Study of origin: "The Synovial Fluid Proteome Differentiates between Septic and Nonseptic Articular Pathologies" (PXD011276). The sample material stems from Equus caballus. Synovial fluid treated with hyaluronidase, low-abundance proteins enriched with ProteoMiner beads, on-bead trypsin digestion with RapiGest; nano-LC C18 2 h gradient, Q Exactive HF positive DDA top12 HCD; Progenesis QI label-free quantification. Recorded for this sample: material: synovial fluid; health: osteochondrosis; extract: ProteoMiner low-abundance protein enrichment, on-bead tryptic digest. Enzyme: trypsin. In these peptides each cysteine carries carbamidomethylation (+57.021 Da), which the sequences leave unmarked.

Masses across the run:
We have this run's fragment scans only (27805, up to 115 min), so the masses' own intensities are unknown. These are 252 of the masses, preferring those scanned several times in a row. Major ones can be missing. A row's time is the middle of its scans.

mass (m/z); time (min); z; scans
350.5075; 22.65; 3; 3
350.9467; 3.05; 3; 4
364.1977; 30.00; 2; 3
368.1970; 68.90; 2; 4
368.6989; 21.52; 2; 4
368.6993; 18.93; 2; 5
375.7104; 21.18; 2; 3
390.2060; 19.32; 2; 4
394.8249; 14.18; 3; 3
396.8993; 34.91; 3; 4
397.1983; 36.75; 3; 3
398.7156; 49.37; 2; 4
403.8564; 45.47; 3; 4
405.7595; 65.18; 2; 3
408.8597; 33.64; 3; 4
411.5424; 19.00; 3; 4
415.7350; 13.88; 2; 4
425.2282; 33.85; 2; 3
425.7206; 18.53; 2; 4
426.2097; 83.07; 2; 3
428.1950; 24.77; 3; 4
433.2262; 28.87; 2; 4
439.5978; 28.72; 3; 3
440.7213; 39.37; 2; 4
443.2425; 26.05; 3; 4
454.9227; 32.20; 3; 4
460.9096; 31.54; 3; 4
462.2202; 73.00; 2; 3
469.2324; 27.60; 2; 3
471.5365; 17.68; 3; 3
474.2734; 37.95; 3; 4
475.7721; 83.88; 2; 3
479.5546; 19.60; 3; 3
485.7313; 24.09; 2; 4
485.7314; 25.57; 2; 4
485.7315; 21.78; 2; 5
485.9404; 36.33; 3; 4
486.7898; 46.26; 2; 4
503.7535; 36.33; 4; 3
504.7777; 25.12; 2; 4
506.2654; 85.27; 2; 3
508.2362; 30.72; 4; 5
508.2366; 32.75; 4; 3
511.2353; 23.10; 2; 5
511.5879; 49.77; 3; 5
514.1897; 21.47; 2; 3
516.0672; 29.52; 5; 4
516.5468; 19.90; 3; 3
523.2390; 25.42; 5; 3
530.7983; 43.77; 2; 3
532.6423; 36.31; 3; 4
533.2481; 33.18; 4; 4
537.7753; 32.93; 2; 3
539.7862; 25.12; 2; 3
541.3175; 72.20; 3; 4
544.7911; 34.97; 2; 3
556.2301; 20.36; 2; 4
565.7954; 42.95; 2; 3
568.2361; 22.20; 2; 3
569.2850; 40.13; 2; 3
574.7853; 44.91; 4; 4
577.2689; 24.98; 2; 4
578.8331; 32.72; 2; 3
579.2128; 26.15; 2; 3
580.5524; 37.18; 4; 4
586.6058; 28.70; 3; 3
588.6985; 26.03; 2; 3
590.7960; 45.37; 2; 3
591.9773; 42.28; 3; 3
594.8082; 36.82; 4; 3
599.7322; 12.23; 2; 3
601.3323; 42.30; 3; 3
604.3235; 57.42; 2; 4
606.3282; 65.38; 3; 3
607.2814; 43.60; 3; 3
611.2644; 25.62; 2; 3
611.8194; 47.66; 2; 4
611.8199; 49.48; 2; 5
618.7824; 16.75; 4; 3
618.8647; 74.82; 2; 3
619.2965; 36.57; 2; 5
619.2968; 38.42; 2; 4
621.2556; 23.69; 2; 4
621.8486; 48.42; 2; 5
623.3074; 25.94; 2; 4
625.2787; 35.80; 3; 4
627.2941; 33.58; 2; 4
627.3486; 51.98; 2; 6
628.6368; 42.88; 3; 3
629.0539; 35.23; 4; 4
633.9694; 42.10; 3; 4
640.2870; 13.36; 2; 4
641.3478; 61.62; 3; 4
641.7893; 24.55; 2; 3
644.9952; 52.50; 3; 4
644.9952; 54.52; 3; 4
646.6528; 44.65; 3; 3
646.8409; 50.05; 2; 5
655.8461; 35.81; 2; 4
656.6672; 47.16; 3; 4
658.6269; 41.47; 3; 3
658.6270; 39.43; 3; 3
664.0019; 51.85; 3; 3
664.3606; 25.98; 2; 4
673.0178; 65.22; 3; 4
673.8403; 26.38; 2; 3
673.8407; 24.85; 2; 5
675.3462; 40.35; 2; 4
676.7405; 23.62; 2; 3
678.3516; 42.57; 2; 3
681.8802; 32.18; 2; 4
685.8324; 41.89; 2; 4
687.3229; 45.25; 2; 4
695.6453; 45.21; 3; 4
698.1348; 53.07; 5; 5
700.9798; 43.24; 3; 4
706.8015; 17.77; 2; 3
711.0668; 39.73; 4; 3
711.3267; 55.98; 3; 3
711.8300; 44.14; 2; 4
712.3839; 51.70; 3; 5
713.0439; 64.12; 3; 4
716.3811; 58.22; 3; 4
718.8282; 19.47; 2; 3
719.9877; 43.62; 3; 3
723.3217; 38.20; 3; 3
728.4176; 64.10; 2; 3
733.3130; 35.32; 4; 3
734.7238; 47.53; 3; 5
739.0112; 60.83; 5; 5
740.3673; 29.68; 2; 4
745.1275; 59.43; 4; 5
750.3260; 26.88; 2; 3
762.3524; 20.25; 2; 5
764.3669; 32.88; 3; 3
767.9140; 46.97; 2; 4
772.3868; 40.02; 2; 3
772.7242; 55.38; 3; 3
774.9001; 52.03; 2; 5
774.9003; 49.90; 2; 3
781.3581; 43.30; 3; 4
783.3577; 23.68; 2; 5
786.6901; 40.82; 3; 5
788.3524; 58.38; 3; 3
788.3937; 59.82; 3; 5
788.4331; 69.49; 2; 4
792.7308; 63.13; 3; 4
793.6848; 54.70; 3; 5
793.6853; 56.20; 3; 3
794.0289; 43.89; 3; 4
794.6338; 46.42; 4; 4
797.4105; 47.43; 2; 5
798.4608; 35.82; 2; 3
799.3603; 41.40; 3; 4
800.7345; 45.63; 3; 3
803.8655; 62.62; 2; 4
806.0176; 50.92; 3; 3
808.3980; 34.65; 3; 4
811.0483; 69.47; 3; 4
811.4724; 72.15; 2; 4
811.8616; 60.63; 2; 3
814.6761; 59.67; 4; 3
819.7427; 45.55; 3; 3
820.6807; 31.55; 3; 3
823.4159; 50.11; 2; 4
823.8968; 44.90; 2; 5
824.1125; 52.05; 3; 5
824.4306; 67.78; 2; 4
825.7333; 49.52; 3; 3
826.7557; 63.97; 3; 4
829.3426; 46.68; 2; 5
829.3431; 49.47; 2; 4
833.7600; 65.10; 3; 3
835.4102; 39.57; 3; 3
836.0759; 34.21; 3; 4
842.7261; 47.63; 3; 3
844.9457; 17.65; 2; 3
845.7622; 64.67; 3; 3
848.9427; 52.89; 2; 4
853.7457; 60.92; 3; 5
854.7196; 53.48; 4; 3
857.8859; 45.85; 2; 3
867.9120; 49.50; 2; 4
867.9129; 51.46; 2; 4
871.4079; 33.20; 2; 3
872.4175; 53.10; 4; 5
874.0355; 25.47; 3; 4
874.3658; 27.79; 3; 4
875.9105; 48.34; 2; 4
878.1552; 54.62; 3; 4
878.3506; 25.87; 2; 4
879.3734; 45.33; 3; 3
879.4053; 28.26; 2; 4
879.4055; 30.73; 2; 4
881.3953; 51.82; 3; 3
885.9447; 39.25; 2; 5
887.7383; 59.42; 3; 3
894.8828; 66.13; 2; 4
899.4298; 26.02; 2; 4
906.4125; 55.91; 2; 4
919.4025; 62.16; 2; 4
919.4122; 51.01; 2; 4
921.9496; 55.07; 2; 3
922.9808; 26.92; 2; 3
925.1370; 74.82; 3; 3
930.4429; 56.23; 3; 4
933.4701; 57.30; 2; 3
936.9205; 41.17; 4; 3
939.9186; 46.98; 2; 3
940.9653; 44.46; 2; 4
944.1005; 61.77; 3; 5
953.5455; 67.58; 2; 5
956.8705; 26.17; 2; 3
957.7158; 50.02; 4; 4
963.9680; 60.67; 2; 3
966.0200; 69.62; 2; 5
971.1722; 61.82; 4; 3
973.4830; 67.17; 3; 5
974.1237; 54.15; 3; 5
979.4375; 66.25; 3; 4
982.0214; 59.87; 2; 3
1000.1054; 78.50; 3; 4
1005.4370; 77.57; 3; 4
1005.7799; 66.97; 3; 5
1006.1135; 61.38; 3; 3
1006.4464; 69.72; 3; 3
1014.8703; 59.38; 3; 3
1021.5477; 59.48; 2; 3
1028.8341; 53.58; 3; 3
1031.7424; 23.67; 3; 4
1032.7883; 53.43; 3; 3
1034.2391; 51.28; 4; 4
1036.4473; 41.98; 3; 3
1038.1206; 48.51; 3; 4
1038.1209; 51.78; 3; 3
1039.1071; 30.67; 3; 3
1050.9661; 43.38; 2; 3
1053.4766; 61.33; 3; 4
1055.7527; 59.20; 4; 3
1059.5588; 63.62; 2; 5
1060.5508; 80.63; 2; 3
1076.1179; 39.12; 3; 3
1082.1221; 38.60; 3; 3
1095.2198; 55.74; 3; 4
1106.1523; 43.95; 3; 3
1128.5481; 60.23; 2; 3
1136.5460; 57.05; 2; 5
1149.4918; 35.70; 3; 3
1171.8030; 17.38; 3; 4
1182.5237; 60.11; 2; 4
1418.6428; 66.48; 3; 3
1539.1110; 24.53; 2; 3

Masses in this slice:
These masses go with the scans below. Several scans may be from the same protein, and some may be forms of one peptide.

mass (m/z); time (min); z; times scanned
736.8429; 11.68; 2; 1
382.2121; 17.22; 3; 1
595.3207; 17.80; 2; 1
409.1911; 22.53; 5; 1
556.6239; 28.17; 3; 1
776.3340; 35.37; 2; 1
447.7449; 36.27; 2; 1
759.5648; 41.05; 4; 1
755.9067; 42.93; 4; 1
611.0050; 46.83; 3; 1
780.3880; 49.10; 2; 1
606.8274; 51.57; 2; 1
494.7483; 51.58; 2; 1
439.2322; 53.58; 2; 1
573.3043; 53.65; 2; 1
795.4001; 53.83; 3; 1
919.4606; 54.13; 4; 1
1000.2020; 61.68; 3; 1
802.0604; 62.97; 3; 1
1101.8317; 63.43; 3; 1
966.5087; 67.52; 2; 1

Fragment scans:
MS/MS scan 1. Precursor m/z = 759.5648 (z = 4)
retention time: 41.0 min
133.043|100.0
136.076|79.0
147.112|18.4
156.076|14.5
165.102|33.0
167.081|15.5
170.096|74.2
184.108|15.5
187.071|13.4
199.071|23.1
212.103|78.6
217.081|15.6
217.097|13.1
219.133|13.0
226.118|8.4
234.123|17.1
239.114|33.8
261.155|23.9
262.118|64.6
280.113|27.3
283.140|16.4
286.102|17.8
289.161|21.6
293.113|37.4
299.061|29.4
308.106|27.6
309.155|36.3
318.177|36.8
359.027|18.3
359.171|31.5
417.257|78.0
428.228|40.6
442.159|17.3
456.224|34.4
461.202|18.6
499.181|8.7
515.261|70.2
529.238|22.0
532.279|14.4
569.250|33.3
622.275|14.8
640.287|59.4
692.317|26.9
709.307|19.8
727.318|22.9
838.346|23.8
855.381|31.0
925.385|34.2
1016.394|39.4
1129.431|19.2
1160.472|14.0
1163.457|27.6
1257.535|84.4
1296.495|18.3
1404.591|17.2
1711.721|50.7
Peak labels:
| m/z | ion |
|---|---|
| 147.112 | y1 +K |
| 417.257 | y3 +NR |
| 532.279 | y4 +D |
| 692.317 | y5 +C |
| 855.381 | y6 +Y |
| 1160.472 | y9 +SSM |
| 1257.535 | y10 +P |
| 1404.591 | y11 +F |
| 239.114 | b2 +HT |
| 569.250 | b5 +LGC |
| 640.287 | b6 +A |
| 727.318 | b7 +S |
| 1016.394 | b9 +EC |
| 1163.457 | b10 +F |
| 515.261 | y4-NH3 |
| 622.275 | b6-H2O |
| 709.307 | b7-H2O |
| 838.346 | b8-H2O |
| 309.155 | internal-PPN |
| 359.171 | internal-PNF |
| 456.224 | internal-PPNF |
| 133.043 | imm(C(cam)) |
| 136.076 | imm(Y) |
Candidate sequences: {"HTLGCASECFCPPNFPSSMYCDNRK": "confident, 99%"}

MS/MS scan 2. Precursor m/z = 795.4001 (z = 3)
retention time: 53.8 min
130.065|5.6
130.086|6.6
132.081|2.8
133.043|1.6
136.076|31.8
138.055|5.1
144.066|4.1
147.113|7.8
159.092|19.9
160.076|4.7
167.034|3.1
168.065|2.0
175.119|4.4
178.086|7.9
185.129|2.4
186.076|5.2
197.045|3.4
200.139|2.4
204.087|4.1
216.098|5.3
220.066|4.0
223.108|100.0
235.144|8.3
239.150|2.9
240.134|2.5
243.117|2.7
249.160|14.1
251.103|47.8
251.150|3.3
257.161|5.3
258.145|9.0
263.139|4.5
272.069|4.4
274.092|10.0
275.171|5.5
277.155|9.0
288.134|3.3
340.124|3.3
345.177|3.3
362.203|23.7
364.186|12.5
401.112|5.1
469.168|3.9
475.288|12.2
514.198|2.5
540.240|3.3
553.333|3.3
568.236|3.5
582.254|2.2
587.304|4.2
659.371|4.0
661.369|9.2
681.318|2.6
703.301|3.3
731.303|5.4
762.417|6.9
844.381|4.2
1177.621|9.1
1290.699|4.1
Peak labels:
| m/z | ion |
|---|---|
| 147.113 | y1 +K |
| 275.171 | y2 +Q |
| 362.203 | y3 +S |
| 475.288 | y4 +L |
| 661.369 | y5 +W |
| 762.417 | y6 +T |
| 1177.621 | y10 |
| 1290.699 | y11 +I |
| 251.103 | b2 +SY |
| 364.186 | b3 +I |
| 130.086 | y1-NH3 |
| 257.161 | y2-H2O |
| 258.145 | y2-NH3 |
| 345.177 | y3-NH3 |
| 223.108 | a2 |
| 216.098 | internal-TN |
| 235.144 | internal-YV-CO |
| 249.160 | internal-YI-CO |
| 251.150 | internal-HI |
| 263.139 | internal-YV |
| 277.155 | internal-YI |
| 288.134 | internal-TW |
| 340.124 | internal-DSH |
| 469.168 | internal-EDSH |
| 136.076 | imm(Y) |
| 159.092 | imm(W) |
Candidate sequences: {"SYIYVEDSHITNSLTWLSQK": "confident, 99%"}

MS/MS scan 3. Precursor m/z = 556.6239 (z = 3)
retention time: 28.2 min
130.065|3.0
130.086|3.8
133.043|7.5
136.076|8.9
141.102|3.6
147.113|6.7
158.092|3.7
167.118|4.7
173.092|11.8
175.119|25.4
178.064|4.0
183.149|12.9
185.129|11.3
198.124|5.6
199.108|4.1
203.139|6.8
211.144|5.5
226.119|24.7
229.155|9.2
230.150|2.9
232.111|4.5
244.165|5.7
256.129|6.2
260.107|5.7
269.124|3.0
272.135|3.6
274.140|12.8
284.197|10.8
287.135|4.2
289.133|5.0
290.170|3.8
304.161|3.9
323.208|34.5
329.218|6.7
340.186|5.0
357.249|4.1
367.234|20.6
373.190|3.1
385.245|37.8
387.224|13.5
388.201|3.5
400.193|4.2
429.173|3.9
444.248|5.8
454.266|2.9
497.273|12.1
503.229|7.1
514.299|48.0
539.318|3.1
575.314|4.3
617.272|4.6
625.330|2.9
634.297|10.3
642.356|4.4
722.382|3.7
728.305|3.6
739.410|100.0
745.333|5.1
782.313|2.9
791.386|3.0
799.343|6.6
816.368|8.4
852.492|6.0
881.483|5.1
Peak labels:
| m/z | ion |
|---|---|
| 175.119 | y1 +R |
| 304.161 | y2 +E |
| 514.299 | y4 +PI |
| 642.356 | y5 +Q |
| 739.410 | y6 +P |
| 852.492 | y7 +L |
| 289.133 | b2 +CK |
| 388.201 | b3 +V |
| 503.229 | b4 +N(deam) |
| 617.272 | b5 +N |
| 745.333 | b6 +Q |
| 816.368 | b7 +A |
| 158.092 | y1-NH3 |
| 287.135 | y2-NH3 |
| 497.273 | y4-NH3 |
| 625.330 | y5-NH3 |
| 722.382 | y6-NH3 |
| 728.305 | b6-NH3 |
| 799.343 | b7-NH3 |
| 133.043 | a1 |
| 183.149 | internal-LP-CO |
| 185.129 | internal-AL |
| 198.124 | internal-PQ-CO |
| 211.144 | internal-LP |
| 226.119 | internal-PQ |
| 340.186 | internal-PIE |
| 429.173 | internal-N(deam)NQA |
Candidate sequences: {"CKVN(deam)NQALPQPIER": "fairly confident, 95%"}

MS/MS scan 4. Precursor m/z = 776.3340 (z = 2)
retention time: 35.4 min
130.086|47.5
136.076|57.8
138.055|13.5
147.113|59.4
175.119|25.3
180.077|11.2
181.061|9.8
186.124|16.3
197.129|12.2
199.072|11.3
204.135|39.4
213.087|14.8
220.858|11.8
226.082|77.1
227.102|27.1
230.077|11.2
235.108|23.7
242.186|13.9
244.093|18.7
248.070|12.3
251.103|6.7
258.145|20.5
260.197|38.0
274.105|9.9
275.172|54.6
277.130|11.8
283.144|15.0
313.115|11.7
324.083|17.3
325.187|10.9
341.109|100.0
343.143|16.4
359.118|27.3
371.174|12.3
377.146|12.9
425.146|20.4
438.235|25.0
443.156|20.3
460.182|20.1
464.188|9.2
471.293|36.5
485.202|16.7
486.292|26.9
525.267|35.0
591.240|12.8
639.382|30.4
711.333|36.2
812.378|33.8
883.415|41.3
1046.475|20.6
Peak labels:
| m/z | ion |
|---|---|
| 147.113 | y1 +K |
| 204.135 | y2 +G |
| 275.172 | y3 +A |
| 438.235 | y4 +Y |
| 525.267 | y5 +S |
| 711.333 | y7 +GE |
| 812.378 | y8 +T |
| 883.415 | y9 +A |
| 1046.475 | y10 +Y |
| 244.093 | b2 +EN |
| 359.118 | b3 +D |
| 130.086 | y1-NH3 |
| 186.124 | y2-H2O |
| 258.145 | y3-NH3 |
| 226.082 | b2-H2O |
| 341.109 | b3-H2O |
| 230.077 | internal-ND |
| 235.108 | internal-YA |
| 251.103 | internal-SY |
| 274.105 | internal-GES |
| 377.146 | internal-NDF |
| 136.076 | imm(Y) |
Candidate sequences: {"ENDFYATGESYAGK": "confident, 99%"}

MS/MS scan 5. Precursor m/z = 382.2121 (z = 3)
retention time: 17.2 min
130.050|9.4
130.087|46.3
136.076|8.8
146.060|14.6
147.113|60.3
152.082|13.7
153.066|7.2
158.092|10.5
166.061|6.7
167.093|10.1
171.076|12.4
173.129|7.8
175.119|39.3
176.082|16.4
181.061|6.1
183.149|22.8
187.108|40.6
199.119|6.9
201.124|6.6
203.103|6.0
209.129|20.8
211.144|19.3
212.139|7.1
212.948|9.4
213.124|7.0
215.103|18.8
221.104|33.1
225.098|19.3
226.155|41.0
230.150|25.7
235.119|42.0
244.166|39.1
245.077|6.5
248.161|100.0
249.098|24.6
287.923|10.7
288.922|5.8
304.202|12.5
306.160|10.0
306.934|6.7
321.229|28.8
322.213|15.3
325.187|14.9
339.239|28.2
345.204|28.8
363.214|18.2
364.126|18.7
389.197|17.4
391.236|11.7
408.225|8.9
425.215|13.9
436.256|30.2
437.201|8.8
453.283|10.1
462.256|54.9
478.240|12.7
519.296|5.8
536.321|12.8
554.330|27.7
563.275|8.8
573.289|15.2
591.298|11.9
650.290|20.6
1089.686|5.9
Peak labels:
| m/z | ion |
|---|---|
| 147.113 | y1 +K |
| 248.161 | y2 +T |
| 462.256 | y4 +DV |
| 591.298 | y5 +E |
| 226.155 | b2 +KP |
| 339.239 | b3 +L |
| 453.283 | b4 +N |
| 554.330 | b5 +T |
| 130.087 | y1-NH3 |
| 230.150 | y2-H2O |
| 573.289 | y5-H2O |
| 209.129 | b2-NH3 |
| 321.229 | b3-H2O |
| 322.213 | b3-NH3 |
| 436.256 | b4-NH3 |
| 536.321 | b5-H2O |
| 173.129 | internal-VT-CO |
| 183.149 | internal-PL-CO |
| 187.108 | internal-DV-CO |
| 201.124 | internal-VT |
| 211.144 | internal-PL |
| 215.103 | internal-DV |
| 245.077 | internal-ED |
| 325.187 | internal-PLN |
Candidate sequences: {"KPLNTEDVTK": "confident, 99%"}

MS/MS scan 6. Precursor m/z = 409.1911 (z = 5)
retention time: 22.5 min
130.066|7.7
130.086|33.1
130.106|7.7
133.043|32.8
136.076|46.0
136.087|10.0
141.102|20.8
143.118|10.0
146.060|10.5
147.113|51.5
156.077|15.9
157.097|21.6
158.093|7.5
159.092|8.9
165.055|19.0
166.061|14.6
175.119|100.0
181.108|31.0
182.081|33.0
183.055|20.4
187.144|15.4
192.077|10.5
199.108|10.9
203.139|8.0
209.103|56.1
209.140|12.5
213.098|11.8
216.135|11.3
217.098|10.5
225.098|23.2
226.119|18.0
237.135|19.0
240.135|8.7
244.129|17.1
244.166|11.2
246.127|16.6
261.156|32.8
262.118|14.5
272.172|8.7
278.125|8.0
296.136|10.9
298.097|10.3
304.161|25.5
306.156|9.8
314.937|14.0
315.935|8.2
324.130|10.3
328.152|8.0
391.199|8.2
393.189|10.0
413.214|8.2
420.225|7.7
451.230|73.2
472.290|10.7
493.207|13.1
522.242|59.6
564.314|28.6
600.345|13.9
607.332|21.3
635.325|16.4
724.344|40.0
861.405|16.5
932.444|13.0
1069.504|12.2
Peak labels:
| m/z | ion |
|---|---|
| 175.119 | y1 +R |
| 304.161 | y2 +E |
| 451.230 | y3 +F |
| 226.119 | y3^2 |
| 564.314 | y4 +L |
| 724.344 | y5 +C |
| 861.405 | y6 +H |
| 932.444 | y7 +A |
| 1069.504 | y8 +H |
| 393.189 | b4 |
| 158.093 | y1-NH3 |
| 157.097 | a2 |
| 278.125 | internal-AHS-H2O |
| 296.136 | internal-AHS |
| 306.156 | internal-PAH |
| 133.043 | imm(C(cam)) |
Candidate sequences: {"SPAHSPCHVHAHCLFER": "confident, 99%"}

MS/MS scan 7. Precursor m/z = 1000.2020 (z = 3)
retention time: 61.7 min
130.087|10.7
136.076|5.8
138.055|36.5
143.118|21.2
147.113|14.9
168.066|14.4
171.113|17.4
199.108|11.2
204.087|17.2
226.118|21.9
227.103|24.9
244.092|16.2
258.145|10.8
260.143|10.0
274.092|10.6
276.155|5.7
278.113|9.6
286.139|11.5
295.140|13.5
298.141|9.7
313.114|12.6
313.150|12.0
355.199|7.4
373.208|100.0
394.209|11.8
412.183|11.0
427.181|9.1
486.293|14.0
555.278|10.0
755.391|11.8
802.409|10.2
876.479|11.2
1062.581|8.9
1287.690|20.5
Peak labels:
| m/z | ion |
|---|---|
| 147.113 | y1 +K |
| 276.155 | y2 +E |
| 373.208 | y3 +P |
| 486.293 | y4 +L |
| 876.479 | y7 +YNL |
| 1062.581 | y9 +SV |
| 1287.690 | y11 +PQ |
| 171.113 | b2 +AV |
| 286.139 | b3 +D |
| 130.087 | y1-NH3 |
| 355.199 | y3-H2O |
| 143.118 | a2 |
| 258.145 | a3 |
| 199.108 | internal-PE-CO |
| 226.118 | internal-PQ |
| 227.103 | internal-PE |
| 244.092 | internal-DQ |
| 260.143 | internal-MK |
| 278.113 | internal-YN |
| 295.140 | internal-SPQ-H2O |
| 298.141 | internal-PEA |
| 313.150 | internal-SPQ |
| 427.181 | internal-PEAE |
| 136.076 | imm(Y) |
Candidate sequences: {"AVDQSVLLMKPEAELSPQSVYNLLPEK": "fairly confident, 90%"}

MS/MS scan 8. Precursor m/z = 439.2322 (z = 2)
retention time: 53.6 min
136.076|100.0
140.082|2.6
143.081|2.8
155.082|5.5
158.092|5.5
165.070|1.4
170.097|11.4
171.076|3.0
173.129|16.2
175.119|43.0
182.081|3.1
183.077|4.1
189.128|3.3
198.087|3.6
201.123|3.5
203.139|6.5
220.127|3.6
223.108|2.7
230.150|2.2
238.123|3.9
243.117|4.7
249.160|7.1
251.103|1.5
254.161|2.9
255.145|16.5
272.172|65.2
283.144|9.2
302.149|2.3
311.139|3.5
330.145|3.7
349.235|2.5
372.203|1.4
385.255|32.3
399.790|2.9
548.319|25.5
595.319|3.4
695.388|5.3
Peak labels:
| m/z | ion |
|---|---|
| 175.119 | y1 +R |
| 272.172 | y2 +P |
| 385.255 | y3 +I |
| 548.319 | y4 +Y |
| 695.388 | y5 +F |
| 183.077 | b2 +(pyro)-QA |
| 330.145 | b3 +F |
| 158.092 | y1-NH3 |
| 254.161 | y2-H2O |
| 255.145 | y2-NH3 |
| 155.082 | a2 |
| 302.149 | a3 |
| 283.144 | internal-FY-CO |
| 311.139 | internal-FY |
| 136.076 | imm(Y) |
Candidate sequences: {"(pyro)-QAFYIPR": "confident, 99%"}

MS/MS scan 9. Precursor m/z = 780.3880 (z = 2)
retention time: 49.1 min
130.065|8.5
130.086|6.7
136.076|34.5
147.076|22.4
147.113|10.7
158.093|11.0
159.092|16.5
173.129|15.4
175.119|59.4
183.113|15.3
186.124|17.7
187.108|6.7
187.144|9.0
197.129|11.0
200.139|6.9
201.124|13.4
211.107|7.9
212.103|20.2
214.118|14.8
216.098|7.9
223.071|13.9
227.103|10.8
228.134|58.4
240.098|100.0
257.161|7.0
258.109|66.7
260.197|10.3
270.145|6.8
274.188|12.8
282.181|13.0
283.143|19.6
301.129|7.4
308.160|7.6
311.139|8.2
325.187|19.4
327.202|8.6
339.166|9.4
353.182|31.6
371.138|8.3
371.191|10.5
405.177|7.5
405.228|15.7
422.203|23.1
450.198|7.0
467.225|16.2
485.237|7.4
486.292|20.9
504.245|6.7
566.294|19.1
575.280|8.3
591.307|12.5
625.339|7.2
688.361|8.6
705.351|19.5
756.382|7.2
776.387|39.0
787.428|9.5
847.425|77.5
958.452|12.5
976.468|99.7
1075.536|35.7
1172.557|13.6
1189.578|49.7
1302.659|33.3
Peak labels:
| m/z | ion |
|---|---|
| 175.119 | y1 +R |
| 274.188 | y2 +V |
| 405.228 | y3 +M |
| 591.307 | y4 +W |
| 705.351 | y5 +N |
| 776.387 | y6 +A |
| 847.425 | y7 +A |
| 976.468 | y8 +E |
| 1075.536 | y9 +V |
| 1189.578 | y10 +N |
| 1302.659 | y11 +L |
| 258.109 | b2 +EQ |
| 371.191 | b3 +L |
| 485.237 | b4 +N |
| 158.093 | y1-NH3 |
| 257.161 | y2-NH3 |
| 958.452 | y8-H2O |
| 1172.557 | y10-NH3 |
| 240.098 | b2-H2O |
| 353.182 | b3-H2O |
| 467.225 | b4-H2O |
| 566.294 | b5-H2O |
| 186.124 | internal-NV-CO |
| 200.139 | internal-LN-CO |
| 214.118 | internal-NV |
| 228.134 | internal-LN |
| 301.129 | internal-NW |
| 327.202 | internal-LNV |
| 159.092 | imm(W) |
Candidate sequences: {"EQLNVEAANWMVR": "confident, 99%"}

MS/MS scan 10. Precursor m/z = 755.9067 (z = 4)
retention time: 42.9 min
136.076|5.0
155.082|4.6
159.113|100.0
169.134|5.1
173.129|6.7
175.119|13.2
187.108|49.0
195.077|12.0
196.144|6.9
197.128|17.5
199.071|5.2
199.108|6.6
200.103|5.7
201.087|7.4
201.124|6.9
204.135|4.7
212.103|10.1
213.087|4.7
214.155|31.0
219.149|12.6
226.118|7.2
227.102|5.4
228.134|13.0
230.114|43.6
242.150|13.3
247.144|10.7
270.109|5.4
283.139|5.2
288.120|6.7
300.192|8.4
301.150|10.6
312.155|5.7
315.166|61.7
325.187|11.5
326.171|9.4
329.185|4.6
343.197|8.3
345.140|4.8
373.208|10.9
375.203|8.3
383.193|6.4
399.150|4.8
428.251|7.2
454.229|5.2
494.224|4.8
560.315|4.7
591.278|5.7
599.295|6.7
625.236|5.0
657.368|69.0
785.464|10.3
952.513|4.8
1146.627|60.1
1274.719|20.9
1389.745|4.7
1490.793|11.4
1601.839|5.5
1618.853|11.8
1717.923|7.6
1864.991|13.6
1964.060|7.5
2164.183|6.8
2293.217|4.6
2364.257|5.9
Peak labels:
| m/z | ion |
|---|---|
| 175.119 | y1 +R |
| 560.315 | y5 |
| 329.185 | y6^2 +P |
| 785.464 | y7 +K |
| 1146.627 | y10 +PTY |
| 1274.719 | y11 +K |
| 1389.745 | y12 +D |
| 1490.793 | y13 +T |
| 1618.853 | y14 +Q |
| 1717.923 | y15 +V |
| 1864.991 | y16 +F |
| 1964.060 | y17 +V |
| 2164.183 | y19 +SL |
| 2293.217 | y20 +E |
| 187.108 | b2 +SV |
| 315.166 | b3 +Q |
| 428.251 | b4 +I |
| 2364.257 | b21 |
| 1601.839 | y14-NH3 |
| 159.113 | a2 |
| 155.082 | internal-PG |
| 173.129 | internal-SL-CO |
| 199.108 | internal-PT |
| 200.103 | internal-QA |
| 201.087 | internal-AE |
| 201.124 | internal-SL |
| 212.103 | internal-TQ-H2O |
| 214.155 | internal-QI-CO |
| 219.149 | internal-VF-CO |
| 228.134 | internal-VQ |
| 230.114 | internal-TQ |
| 242.150 | internal-QI |
| 247.144 | internal-VF |
| 270.109 | internal-AES-H2O |
| 283.139 | internal-PGQ |
| 288.120 | internal-AES |
| 300.192 | internal-SLV |
| 301.150 | internal-TQA |
| 325.187 | internal-QIT-H2O |
| 343.197 | internal-QIT |
| 345.140 | internal-QTD |
| 375.203 | internal-FVQ |
| 136.076 | imm(Y) |
Candidate sequences: {"SVQITQAESLVFVQTDKPTYKPGQTVR": "confident, 99%"}

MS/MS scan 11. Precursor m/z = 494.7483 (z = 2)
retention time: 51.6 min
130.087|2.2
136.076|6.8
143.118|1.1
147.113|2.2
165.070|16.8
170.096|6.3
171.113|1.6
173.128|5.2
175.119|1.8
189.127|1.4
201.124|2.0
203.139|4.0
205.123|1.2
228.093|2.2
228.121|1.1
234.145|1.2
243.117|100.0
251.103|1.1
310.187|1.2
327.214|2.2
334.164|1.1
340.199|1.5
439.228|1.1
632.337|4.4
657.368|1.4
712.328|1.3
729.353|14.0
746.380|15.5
Peak labels: no assignments
Candidate sequences: no confident match

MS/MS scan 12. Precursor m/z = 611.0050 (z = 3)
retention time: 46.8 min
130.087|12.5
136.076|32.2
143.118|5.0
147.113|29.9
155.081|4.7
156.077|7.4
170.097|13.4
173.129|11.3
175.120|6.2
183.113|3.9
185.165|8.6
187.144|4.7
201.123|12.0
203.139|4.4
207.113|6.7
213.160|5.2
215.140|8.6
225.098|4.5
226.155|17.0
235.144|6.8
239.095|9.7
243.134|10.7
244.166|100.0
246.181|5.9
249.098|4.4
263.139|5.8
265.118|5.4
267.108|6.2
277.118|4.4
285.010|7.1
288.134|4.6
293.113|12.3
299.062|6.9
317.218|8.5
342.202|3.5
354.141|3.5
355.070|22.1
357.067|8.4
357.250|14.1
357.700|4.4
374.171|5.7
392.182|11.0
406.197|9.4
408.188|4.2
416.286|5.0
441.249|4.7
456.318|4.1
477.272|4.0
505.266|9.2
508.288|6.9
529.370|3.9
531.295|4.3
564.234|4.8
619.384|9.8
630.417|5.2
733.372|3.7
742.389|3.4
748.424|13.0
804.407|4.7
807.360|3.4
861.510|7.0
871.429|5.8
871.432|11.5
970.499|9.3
Peak labels:
| m/z | ion |
|---|---|
| 147.113 | y1 +K |
| 244.166 | y2 +P |
| 357.250 | y3 +L |
| 456.318 | y4 +V |
| 619.384 | y5 +Y |
| 748.424 | y6 +E |
| 861.510 | y7 +I |
| 508.288 | b4 |
| 742.389 | b6 +SF |
| 871.432 | b7 +E |
| 970.499 | b8 +V |
| 130.087 | y1-NH3 |
| 226.155 | y2-H2O |
| 185.165 | internal-VI-CO |
| 213.160 | internal-VI |
| 215.140 | internal-IE-CO |
| 225.098 | internal-HS |
| 235.144 | internal-YV-CO |
| 243.134 | internal-IE |
| 249.098 | internal-EH-H2O |
| 263.139 | internal-YV |
| 265.118 | internal-EY-CO |
| 267.108 | internal-EH |
| 277.118 | internal-FE |
| 293.113 | internal-EY |
| 342.202 | internal-EVI |
| 354.141 | internal-EHS |
| 374.171 | internal-EYV-H2O |
| 392.182 | internal-EYV |
| 406.197 | internal-IEY |
| 505.266 | internal-VIEY |
| 136.076 | imm(Y) |
Candidate sequences: {"KIEHSFEVIEYVLPK": "confident, 99%"}

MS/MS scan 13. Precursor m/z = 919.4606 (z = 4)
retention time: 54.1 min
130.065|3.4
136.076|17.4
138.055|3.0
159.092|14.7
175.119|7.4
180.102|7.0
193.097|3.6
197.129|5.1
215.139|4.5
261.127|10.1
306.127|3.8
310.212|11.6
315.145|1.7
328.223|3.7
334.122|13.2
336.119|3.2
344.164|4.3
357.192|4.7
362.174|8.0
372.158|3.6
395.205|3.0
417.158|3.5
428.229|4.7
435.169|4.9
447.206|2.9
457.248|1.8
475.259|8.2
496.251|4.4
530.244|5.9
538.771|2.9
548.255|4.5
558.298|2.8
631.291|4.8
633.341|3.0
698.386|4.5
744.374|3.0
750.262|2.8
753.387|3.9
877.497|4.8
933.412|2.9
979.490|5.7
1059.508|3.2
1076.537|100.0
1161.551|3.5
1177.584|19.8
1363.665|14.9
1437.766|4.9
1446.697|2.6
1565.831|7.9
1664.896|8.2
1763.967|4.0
Peak labels:
| m/z | ion |
|---|---|
| 175.119 | y1 +R |
| 877.497 | y8 |
| 1437.766 | y13 |
| 1565.831 | y15 +GA |
| 1664.896 | y16 +V |
| 1763.967 | y17 +V |
| 357.192 | b3 +LGW |
| 428.229 | b4 +A |
| 933.412 | b9 |
| 1446.697 | b28^2 |
| 633.341 | y11-H2O^2 |
| 315.145 | internal-GWA |
| 336.119 | internal-DGY |
| 136.076 | imm(Y) |
| 159.092 | imm(W) |
Candidate sequences: {"LGWAMTSADLNQDGYGDLVVGAPGYSRPGHIQIGR at M+3": "fairly confident, 85%", "other": "doubtful, 15%"}

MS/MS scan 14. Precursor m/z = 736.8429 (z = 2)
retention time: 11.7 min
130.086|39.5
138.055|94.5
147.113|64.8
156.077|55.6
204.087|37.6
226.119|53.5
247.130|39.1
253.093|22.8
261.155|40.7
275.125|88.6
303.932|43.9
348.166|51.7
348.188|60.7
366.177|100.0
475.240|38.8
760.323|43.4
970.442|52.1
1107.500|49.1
Peak labels:
| m/z | ion |
|---|---|
| 147.113 | y1 +K |
| 261.155 | y2 +N |
| 348.188 | y3 +S |
| 970.442 | y8 |
| 1107.500 | y9 +H |
| 366.177 | b3 +LDH |
| 130.086 | y1-NH3 |
| 348.166 | b3-H2O |
| 247.130 | internal-HH-CO |
| 253.093 | internal-DH |
| 275.125 | internal-HH |
Candidate sequences: {"LDHHTDKYDSNK": "fairly confident, 90%"}

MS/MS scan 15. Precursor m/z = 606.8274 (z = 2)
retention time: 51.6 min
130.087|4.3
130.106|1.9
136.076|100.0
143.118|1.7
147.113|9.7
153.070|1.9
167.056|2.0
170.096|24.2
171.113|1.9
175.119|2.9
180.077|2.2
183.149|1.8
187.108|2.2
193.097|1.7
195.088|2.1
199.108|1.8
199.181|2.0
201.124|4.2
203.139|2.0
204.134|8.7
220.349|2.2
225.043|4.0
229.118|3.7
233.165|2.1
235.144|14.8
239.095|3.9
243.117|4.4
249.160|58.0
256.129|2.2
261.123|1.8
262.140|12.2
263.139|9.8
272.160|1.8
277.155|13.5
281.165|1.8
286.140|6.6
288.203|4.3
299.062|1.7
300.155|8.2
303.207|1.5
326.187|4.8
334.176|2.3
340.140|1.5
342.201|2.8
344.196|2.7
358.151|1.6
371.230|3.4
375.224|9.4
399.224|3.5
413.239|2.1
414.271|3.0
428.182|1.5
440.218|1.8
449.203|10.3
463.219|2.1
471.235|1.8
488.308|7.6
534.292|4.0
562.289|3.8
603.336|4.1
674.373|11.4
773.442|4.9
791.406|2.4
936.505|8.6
Peak labels:
| m/z | ion |
|---|---|
| 147.113 | y1 +K |
| 262.140 | y2 +D |
| 375.224 | y3 +L |
| 488.308 | y4 +I |
| 603.336 | y5 +D |
| 674.373 | y6 +A |
| 773.442 | y7 +V |
| 936.505 | y8 +Y |
| 277.155 | b2 +YI |
| 440.218 | b3 +Y |
| 130.087 | y1-NH3 |
| 249.160 | a2 |
| 143.118 | internal-VA-CO |
| 171.113 | internal-VA |
| 201.124 | internal-DI-CO |
| 229.118 | internal-DI |
| 235.144 | internal-YV-CO |
| 263.139 | internal-YV |
| 286.140 | internal-VAD |
| 300.155 | internal-ADI |
| 334.176 | internal-YVA |
| 342.201 | internal-DIL |
| 399.224 | internal-VADI |
| 413.239 | internal-ADIL |
| 449.203 | internal-YVAD |
| 136.076 | imm(Y) |
Candidate sequences: {"YIYVADILDK": "confident, 99%"}

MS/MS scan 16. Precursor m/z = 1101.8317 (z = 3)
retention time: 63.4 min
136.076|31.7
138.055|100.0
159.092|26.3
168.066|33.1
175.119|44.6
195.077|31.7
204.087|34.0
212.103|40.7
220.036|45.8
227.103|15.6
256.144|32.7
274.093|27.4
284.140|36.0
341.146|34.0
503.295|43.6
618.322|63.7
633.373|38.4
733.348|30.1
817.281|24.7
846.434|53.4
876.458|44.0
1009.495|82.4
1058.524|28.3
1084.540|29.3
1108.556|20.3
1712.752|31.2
Peak labels:
| m/z | ion |
|---|---|
| 175.119 | y1 +R |
| 503.295 | y4 +AKE |
| 618.322 | y5 +D |
| 733.348 | y6 +D |
| 846.434 | y7 +L |
| 1009.495 | y8 +Y |
| 1108.556 | y9 +V |
| 1712.752 | y14 |
| 212.103 | b2 +NP |
| 341.146 | b3 +E |
| 195.077 | b2-NH3 |
| 227.103 | internal-PE |
| 256.144 | internal-PW-CO |
| 284.140 | internal-PW |
| 817.281 | internal-PWCEED |
| 136.076 | imm(Y) |
| 159.092 | imm(W) |
Candidate sequences: {"NPETDTYILFNPWCEEDAVYLDDAKER": "fairly confident, 90%"}

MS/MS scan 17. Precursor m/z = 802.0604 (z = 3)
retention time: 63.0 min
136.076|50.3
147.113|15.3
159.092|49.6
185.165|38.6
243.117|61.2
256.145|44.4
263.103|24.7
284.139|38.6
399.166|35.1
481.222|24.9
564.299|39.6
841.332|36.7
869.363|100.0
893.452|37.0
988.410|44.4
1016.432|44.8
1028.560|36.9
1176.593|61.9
Peak labels:
| m/z | ion |
|---|---|
| 147.113 | y1 +K |
| 564.299 | y5 |
| 893.452 | y8 +DTL |
| 1176.593 | y10 +PW |
| 481.222 | b4 |
| 869.363 | b7 +LCD |
| 1016.432 | b8 +F |
| 256.145 | internal-PW-CO |
| 263.103 | internal-DF |
| 284.139 | internal-PW |
| 399.166 | internal-PWD |
| 159.092 | imm(W) |
Candidate sequences: {"M(ox)HIT(-h2o)LCDFIVPWDTLSTTQK": "doubtful, 20%", "M(ox)HITLCD(-h2o)FIVPWDTLSTTQK": "doubtful, 15%", "other": "leaning, 65%"}
The peaks do not settle the modification site.

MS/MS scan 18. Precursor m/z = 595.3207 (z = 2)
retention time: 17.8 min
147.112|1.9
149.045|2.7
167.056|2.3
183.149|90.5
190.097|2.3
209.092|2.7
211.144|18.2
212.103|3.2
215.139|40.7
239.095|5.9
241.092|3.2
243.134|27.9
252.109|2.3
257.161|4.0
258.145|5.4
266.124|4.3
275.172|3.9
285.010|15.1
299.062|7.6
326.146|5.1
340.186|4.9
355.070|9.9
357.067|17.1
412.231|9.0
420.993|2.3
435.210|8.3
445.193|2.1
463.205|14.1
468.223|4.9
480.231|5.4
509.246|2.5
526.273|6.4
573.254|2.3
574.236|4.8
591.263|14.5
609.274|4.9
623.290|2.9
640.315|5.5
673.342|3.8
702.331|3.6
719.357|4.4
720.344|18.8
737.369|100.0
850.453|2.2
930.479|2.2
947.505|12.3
Peak labels:
| m/z | ion |
|---|---|
| 147.112 | y1 +K |
| 275.172 | y2 +Q |
| 412.231 | y3 +H |
| 526.273 | y4 +N |
| 640.315 | y5 +N |
| 737.369 | y6 +P |
| 850.453 | y7 +I |
| 947.505 | y8 +P |
| 243.134 | b2 +IE |
| 340.186 | b3 +P |
| 257.161 | y2-H2O |
| 258.145 | y2-NH3 |
| 509.246 | y4-NH3 |
| 623.290 | y5-NH3 |
| 720.344 | y6-NH3 |
| 930.479 | y8-NH3 |
| 215.139 | a2 |
| 183.149 | internal-PI-CO |
| 211.144 | internal-PI |
| 212.103 | internal-PN |
| 252.109 | internal-NH |
| 266.124 | internal-HQ |
| 326.146 | internal-PNN |
| 463.205 | internal-PNNH |
| 591.263 | internal-PNNHQ |
| 673.342 | internal-PIPNNH |
Candidate sequences: {"IEPIPNNHQK": "confident, 99%"}

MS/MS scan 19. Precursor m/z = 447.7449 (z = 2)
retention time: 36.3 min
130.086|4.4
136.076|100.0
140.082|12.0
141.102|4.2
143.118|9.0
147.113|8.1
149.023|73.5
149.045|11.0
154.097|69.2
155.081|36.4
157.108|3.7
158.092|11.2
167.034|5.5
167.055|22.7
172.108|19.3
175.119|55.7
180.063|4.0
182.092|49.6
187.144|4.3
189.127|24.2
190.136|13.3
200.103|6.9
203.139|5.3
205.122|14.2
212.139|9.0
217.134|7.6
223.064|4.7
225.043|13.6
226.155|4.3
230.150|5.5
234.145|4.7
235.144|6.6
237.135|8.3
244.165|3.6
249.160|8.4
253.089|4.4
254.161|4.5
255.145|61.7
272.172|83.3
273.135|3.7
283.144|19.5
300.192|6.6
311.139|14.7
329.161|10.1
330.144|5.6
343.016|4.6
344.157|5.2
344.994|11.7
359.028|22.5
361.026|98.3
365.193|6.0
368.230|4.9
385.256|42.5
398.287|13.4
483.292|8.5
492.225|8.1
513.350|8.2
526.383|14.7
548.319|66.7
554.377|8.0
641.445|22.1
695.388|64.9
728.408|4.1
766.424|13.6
Against scan 8, this peptide measures about 17.03 Da heavier. Shared peaks include scan 8's y1, y2, y3, y4 and y5. Shifted by that mass: that scan's b2 to 200.103.
Peak labels:
| m/z | ion |
|---|---|
| 175.119 | y1 +R |
| 272.172 | y2 +P |
| 385.256 | y3 +I |
| 548.319 | y4 +Y |
| 695.388 | y5 +F |
| 766.424 | y6 +A |
| 200.103 | b2 +QA |
| 157.108 | y1-H2O |
| 158.092 | y1-NH3 |
| 254.161 | y2-H2O |
| 255.145 | y2-NH3 |
| 368.230 | y3-NH3 |
| 182.092 | b2-H2O |
| 329.161 | b3-H2O |
| 330.144 | b3-NH3 |
| 492.225 | b4-H2O |
| 172.108 | a2 |
| 283.144 | internal-FY-CO |
| 311.139 | internal-FY |
| 136.076 | imm(Y) |
Candidate sequences: {"QAFYIPR": "confident, 99%"}

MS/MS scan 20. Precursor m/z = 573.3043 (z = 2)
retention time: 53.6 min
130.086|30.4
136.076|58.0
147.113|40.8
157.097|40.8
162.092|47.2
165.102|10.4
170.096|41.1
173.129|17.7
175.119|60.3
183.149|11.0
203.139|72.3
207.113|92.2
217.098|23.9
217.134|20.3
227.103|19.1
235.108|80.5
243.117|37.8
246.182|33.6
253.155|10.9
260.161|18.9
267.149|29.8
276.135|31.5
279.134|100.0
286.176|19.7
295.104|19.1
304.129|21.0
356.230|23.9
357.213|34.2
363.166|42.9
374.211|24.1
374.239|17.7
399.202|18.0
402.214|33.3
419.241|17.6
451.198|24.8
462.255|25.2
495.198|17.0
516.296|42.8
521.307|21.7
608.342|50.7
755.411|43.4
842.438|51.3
Peak labels:
| m/z | ion |
|---|---|
| 147.113 | y1 +K |
| 246.182 | y2 +V |
| 374.239 | y3 +Q |
| 521.307 | y4 +F |
| 608.342 | y5 +S |
| 755.411 | y6 +F |
| 842.438 | y7 +S |
| 157.097 | b2 +GV |
| 130.086 | y1-NH3 |
| 356.230 | y3-H2O |
| 357.213 | y3-NH3 |
| 363.166 | internal-SFQ |
Candidate sequences: {"GVFSFSFQVK": "confident, 99%"}

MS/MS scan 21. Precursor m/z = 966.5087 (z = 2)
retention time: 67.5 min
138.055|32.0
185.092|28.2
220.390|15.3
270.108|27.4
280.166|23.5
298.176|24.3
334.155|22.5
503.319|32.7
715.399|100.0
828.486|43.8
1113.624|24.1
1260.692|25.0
Peak labels:
| m/z | ion |
|---|---|
| 503.319 | y5 |
| 715.399 | y7 +PD |
| 828.486 | y8 +L |
| 1113.624 | y10 +WV |
| 1260.692 | y11 +F |
| 270.108 | b3-H2O |
| 185.092 | internal-SP |
| 280.166 | internal-PSI-H2O |
| 298.176 | internal-PSI |
| 334.155 | internal-FW |
Candidate sequences: {"ASESPSIFWVLPDGSVLK": "fairly confident, 90%"}

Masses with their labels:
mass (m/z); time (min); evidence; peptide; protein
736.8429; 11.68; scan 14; LDHHTDKYDSNK; F13A1
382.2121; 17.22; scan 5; KPLNTEDVTK; F13A1
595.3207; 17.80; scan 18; IEPIPNNHQK; IGHM
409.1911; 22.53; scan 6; SPAHSPCHVHAHCLFER; THBS3
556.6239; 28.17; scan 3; CKVN(deam)NQALPQPIER; IGHM
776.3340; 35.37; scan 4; ENDFYATGESYAGK; CPVL
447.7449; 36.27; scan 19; QAFYIPR; OMD
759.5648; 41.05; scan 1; HTLGCASECFCPPNFPSSMYCDNRK; OMD
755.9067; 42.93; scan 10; SVQITQAESLVFVQTDKPTYKPGQTVR; Pregnancy zone protein (F6REX3)
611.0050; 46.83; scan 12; KIEHSFEVIEYVLPK; Pregnancy zone protein (F6REX3)
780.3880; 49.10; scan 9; EQLNVEAANWMVR; GPLD1
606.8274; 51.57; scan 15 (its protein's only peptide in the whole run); YIYVADILDK; PON3 (rests on one peptide)
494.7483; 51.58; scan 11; unassigned; -
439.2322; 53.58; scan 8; (pyro)-QAFYIPR; OMD
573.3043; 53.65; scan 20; GVFSFSFQVK; Pregnancy zone protein (F6REX3)
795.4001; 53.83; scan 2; SYIYVEDSHITNSLTWLSQK; Pregnancy zone protein (F6REX3)
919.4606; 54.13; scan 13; LGWAMTSADLNQDGYGDLVVGAPGYSRPGHIQIGR at M+3; GPLD1
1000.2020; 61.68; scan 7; AVDQSVLLMKPEAELSPQSVYNLLPEK; Pregnancy zone protein (F6REX3)
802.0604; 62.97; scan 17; M(ox)HIT(-h2o)LCDFIVPWDTLSTTQK (only a guess); TIMP2, if the peptide is right
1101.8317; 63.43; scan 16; NPETDTYILFNPWCEEDAVYLDDAKER; F13A1
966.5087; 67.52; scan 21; ASESPSIFWVLPDGSVLK; MXRA5

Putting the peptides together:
- Scans 1, 8 and 19: 2 peptides of Osteomodulin (OMD, F6ZRQ3). These scans cover residues 58-82 and 294-300 of its 422 residues.
- Scans 2, 7, 10, 12 and 20: 5 peptides of Pregnancy zone protein (LOC100061763, F6REX3). These scans cover residues 116-142, 211-225, 520-529, 597-623 and 1060-1079 of its 1477 residues.
- Scans 3 and 18: 2 peptides of Immunoglobulin heavy constant mu (IGHM, A0A3Q2I9S7). These scans cover residues 126-135 and 237-250 of its 453 residues.
- Scans 5, 14 and 16: 3 peptides of Coagulation factor XIII A chain (F13A1, F6UZI2). These scans cover residues 63-74, 176-202 and 505-514 of its 732 residues.
- Scans 9 and 13: 2 peptides of Phosphatidylinositol-glycan-specific phospholipase D (GPLD1, A0A9L0RLW0). These scans cover residues 389-423 and 568-580 of its 848 residues.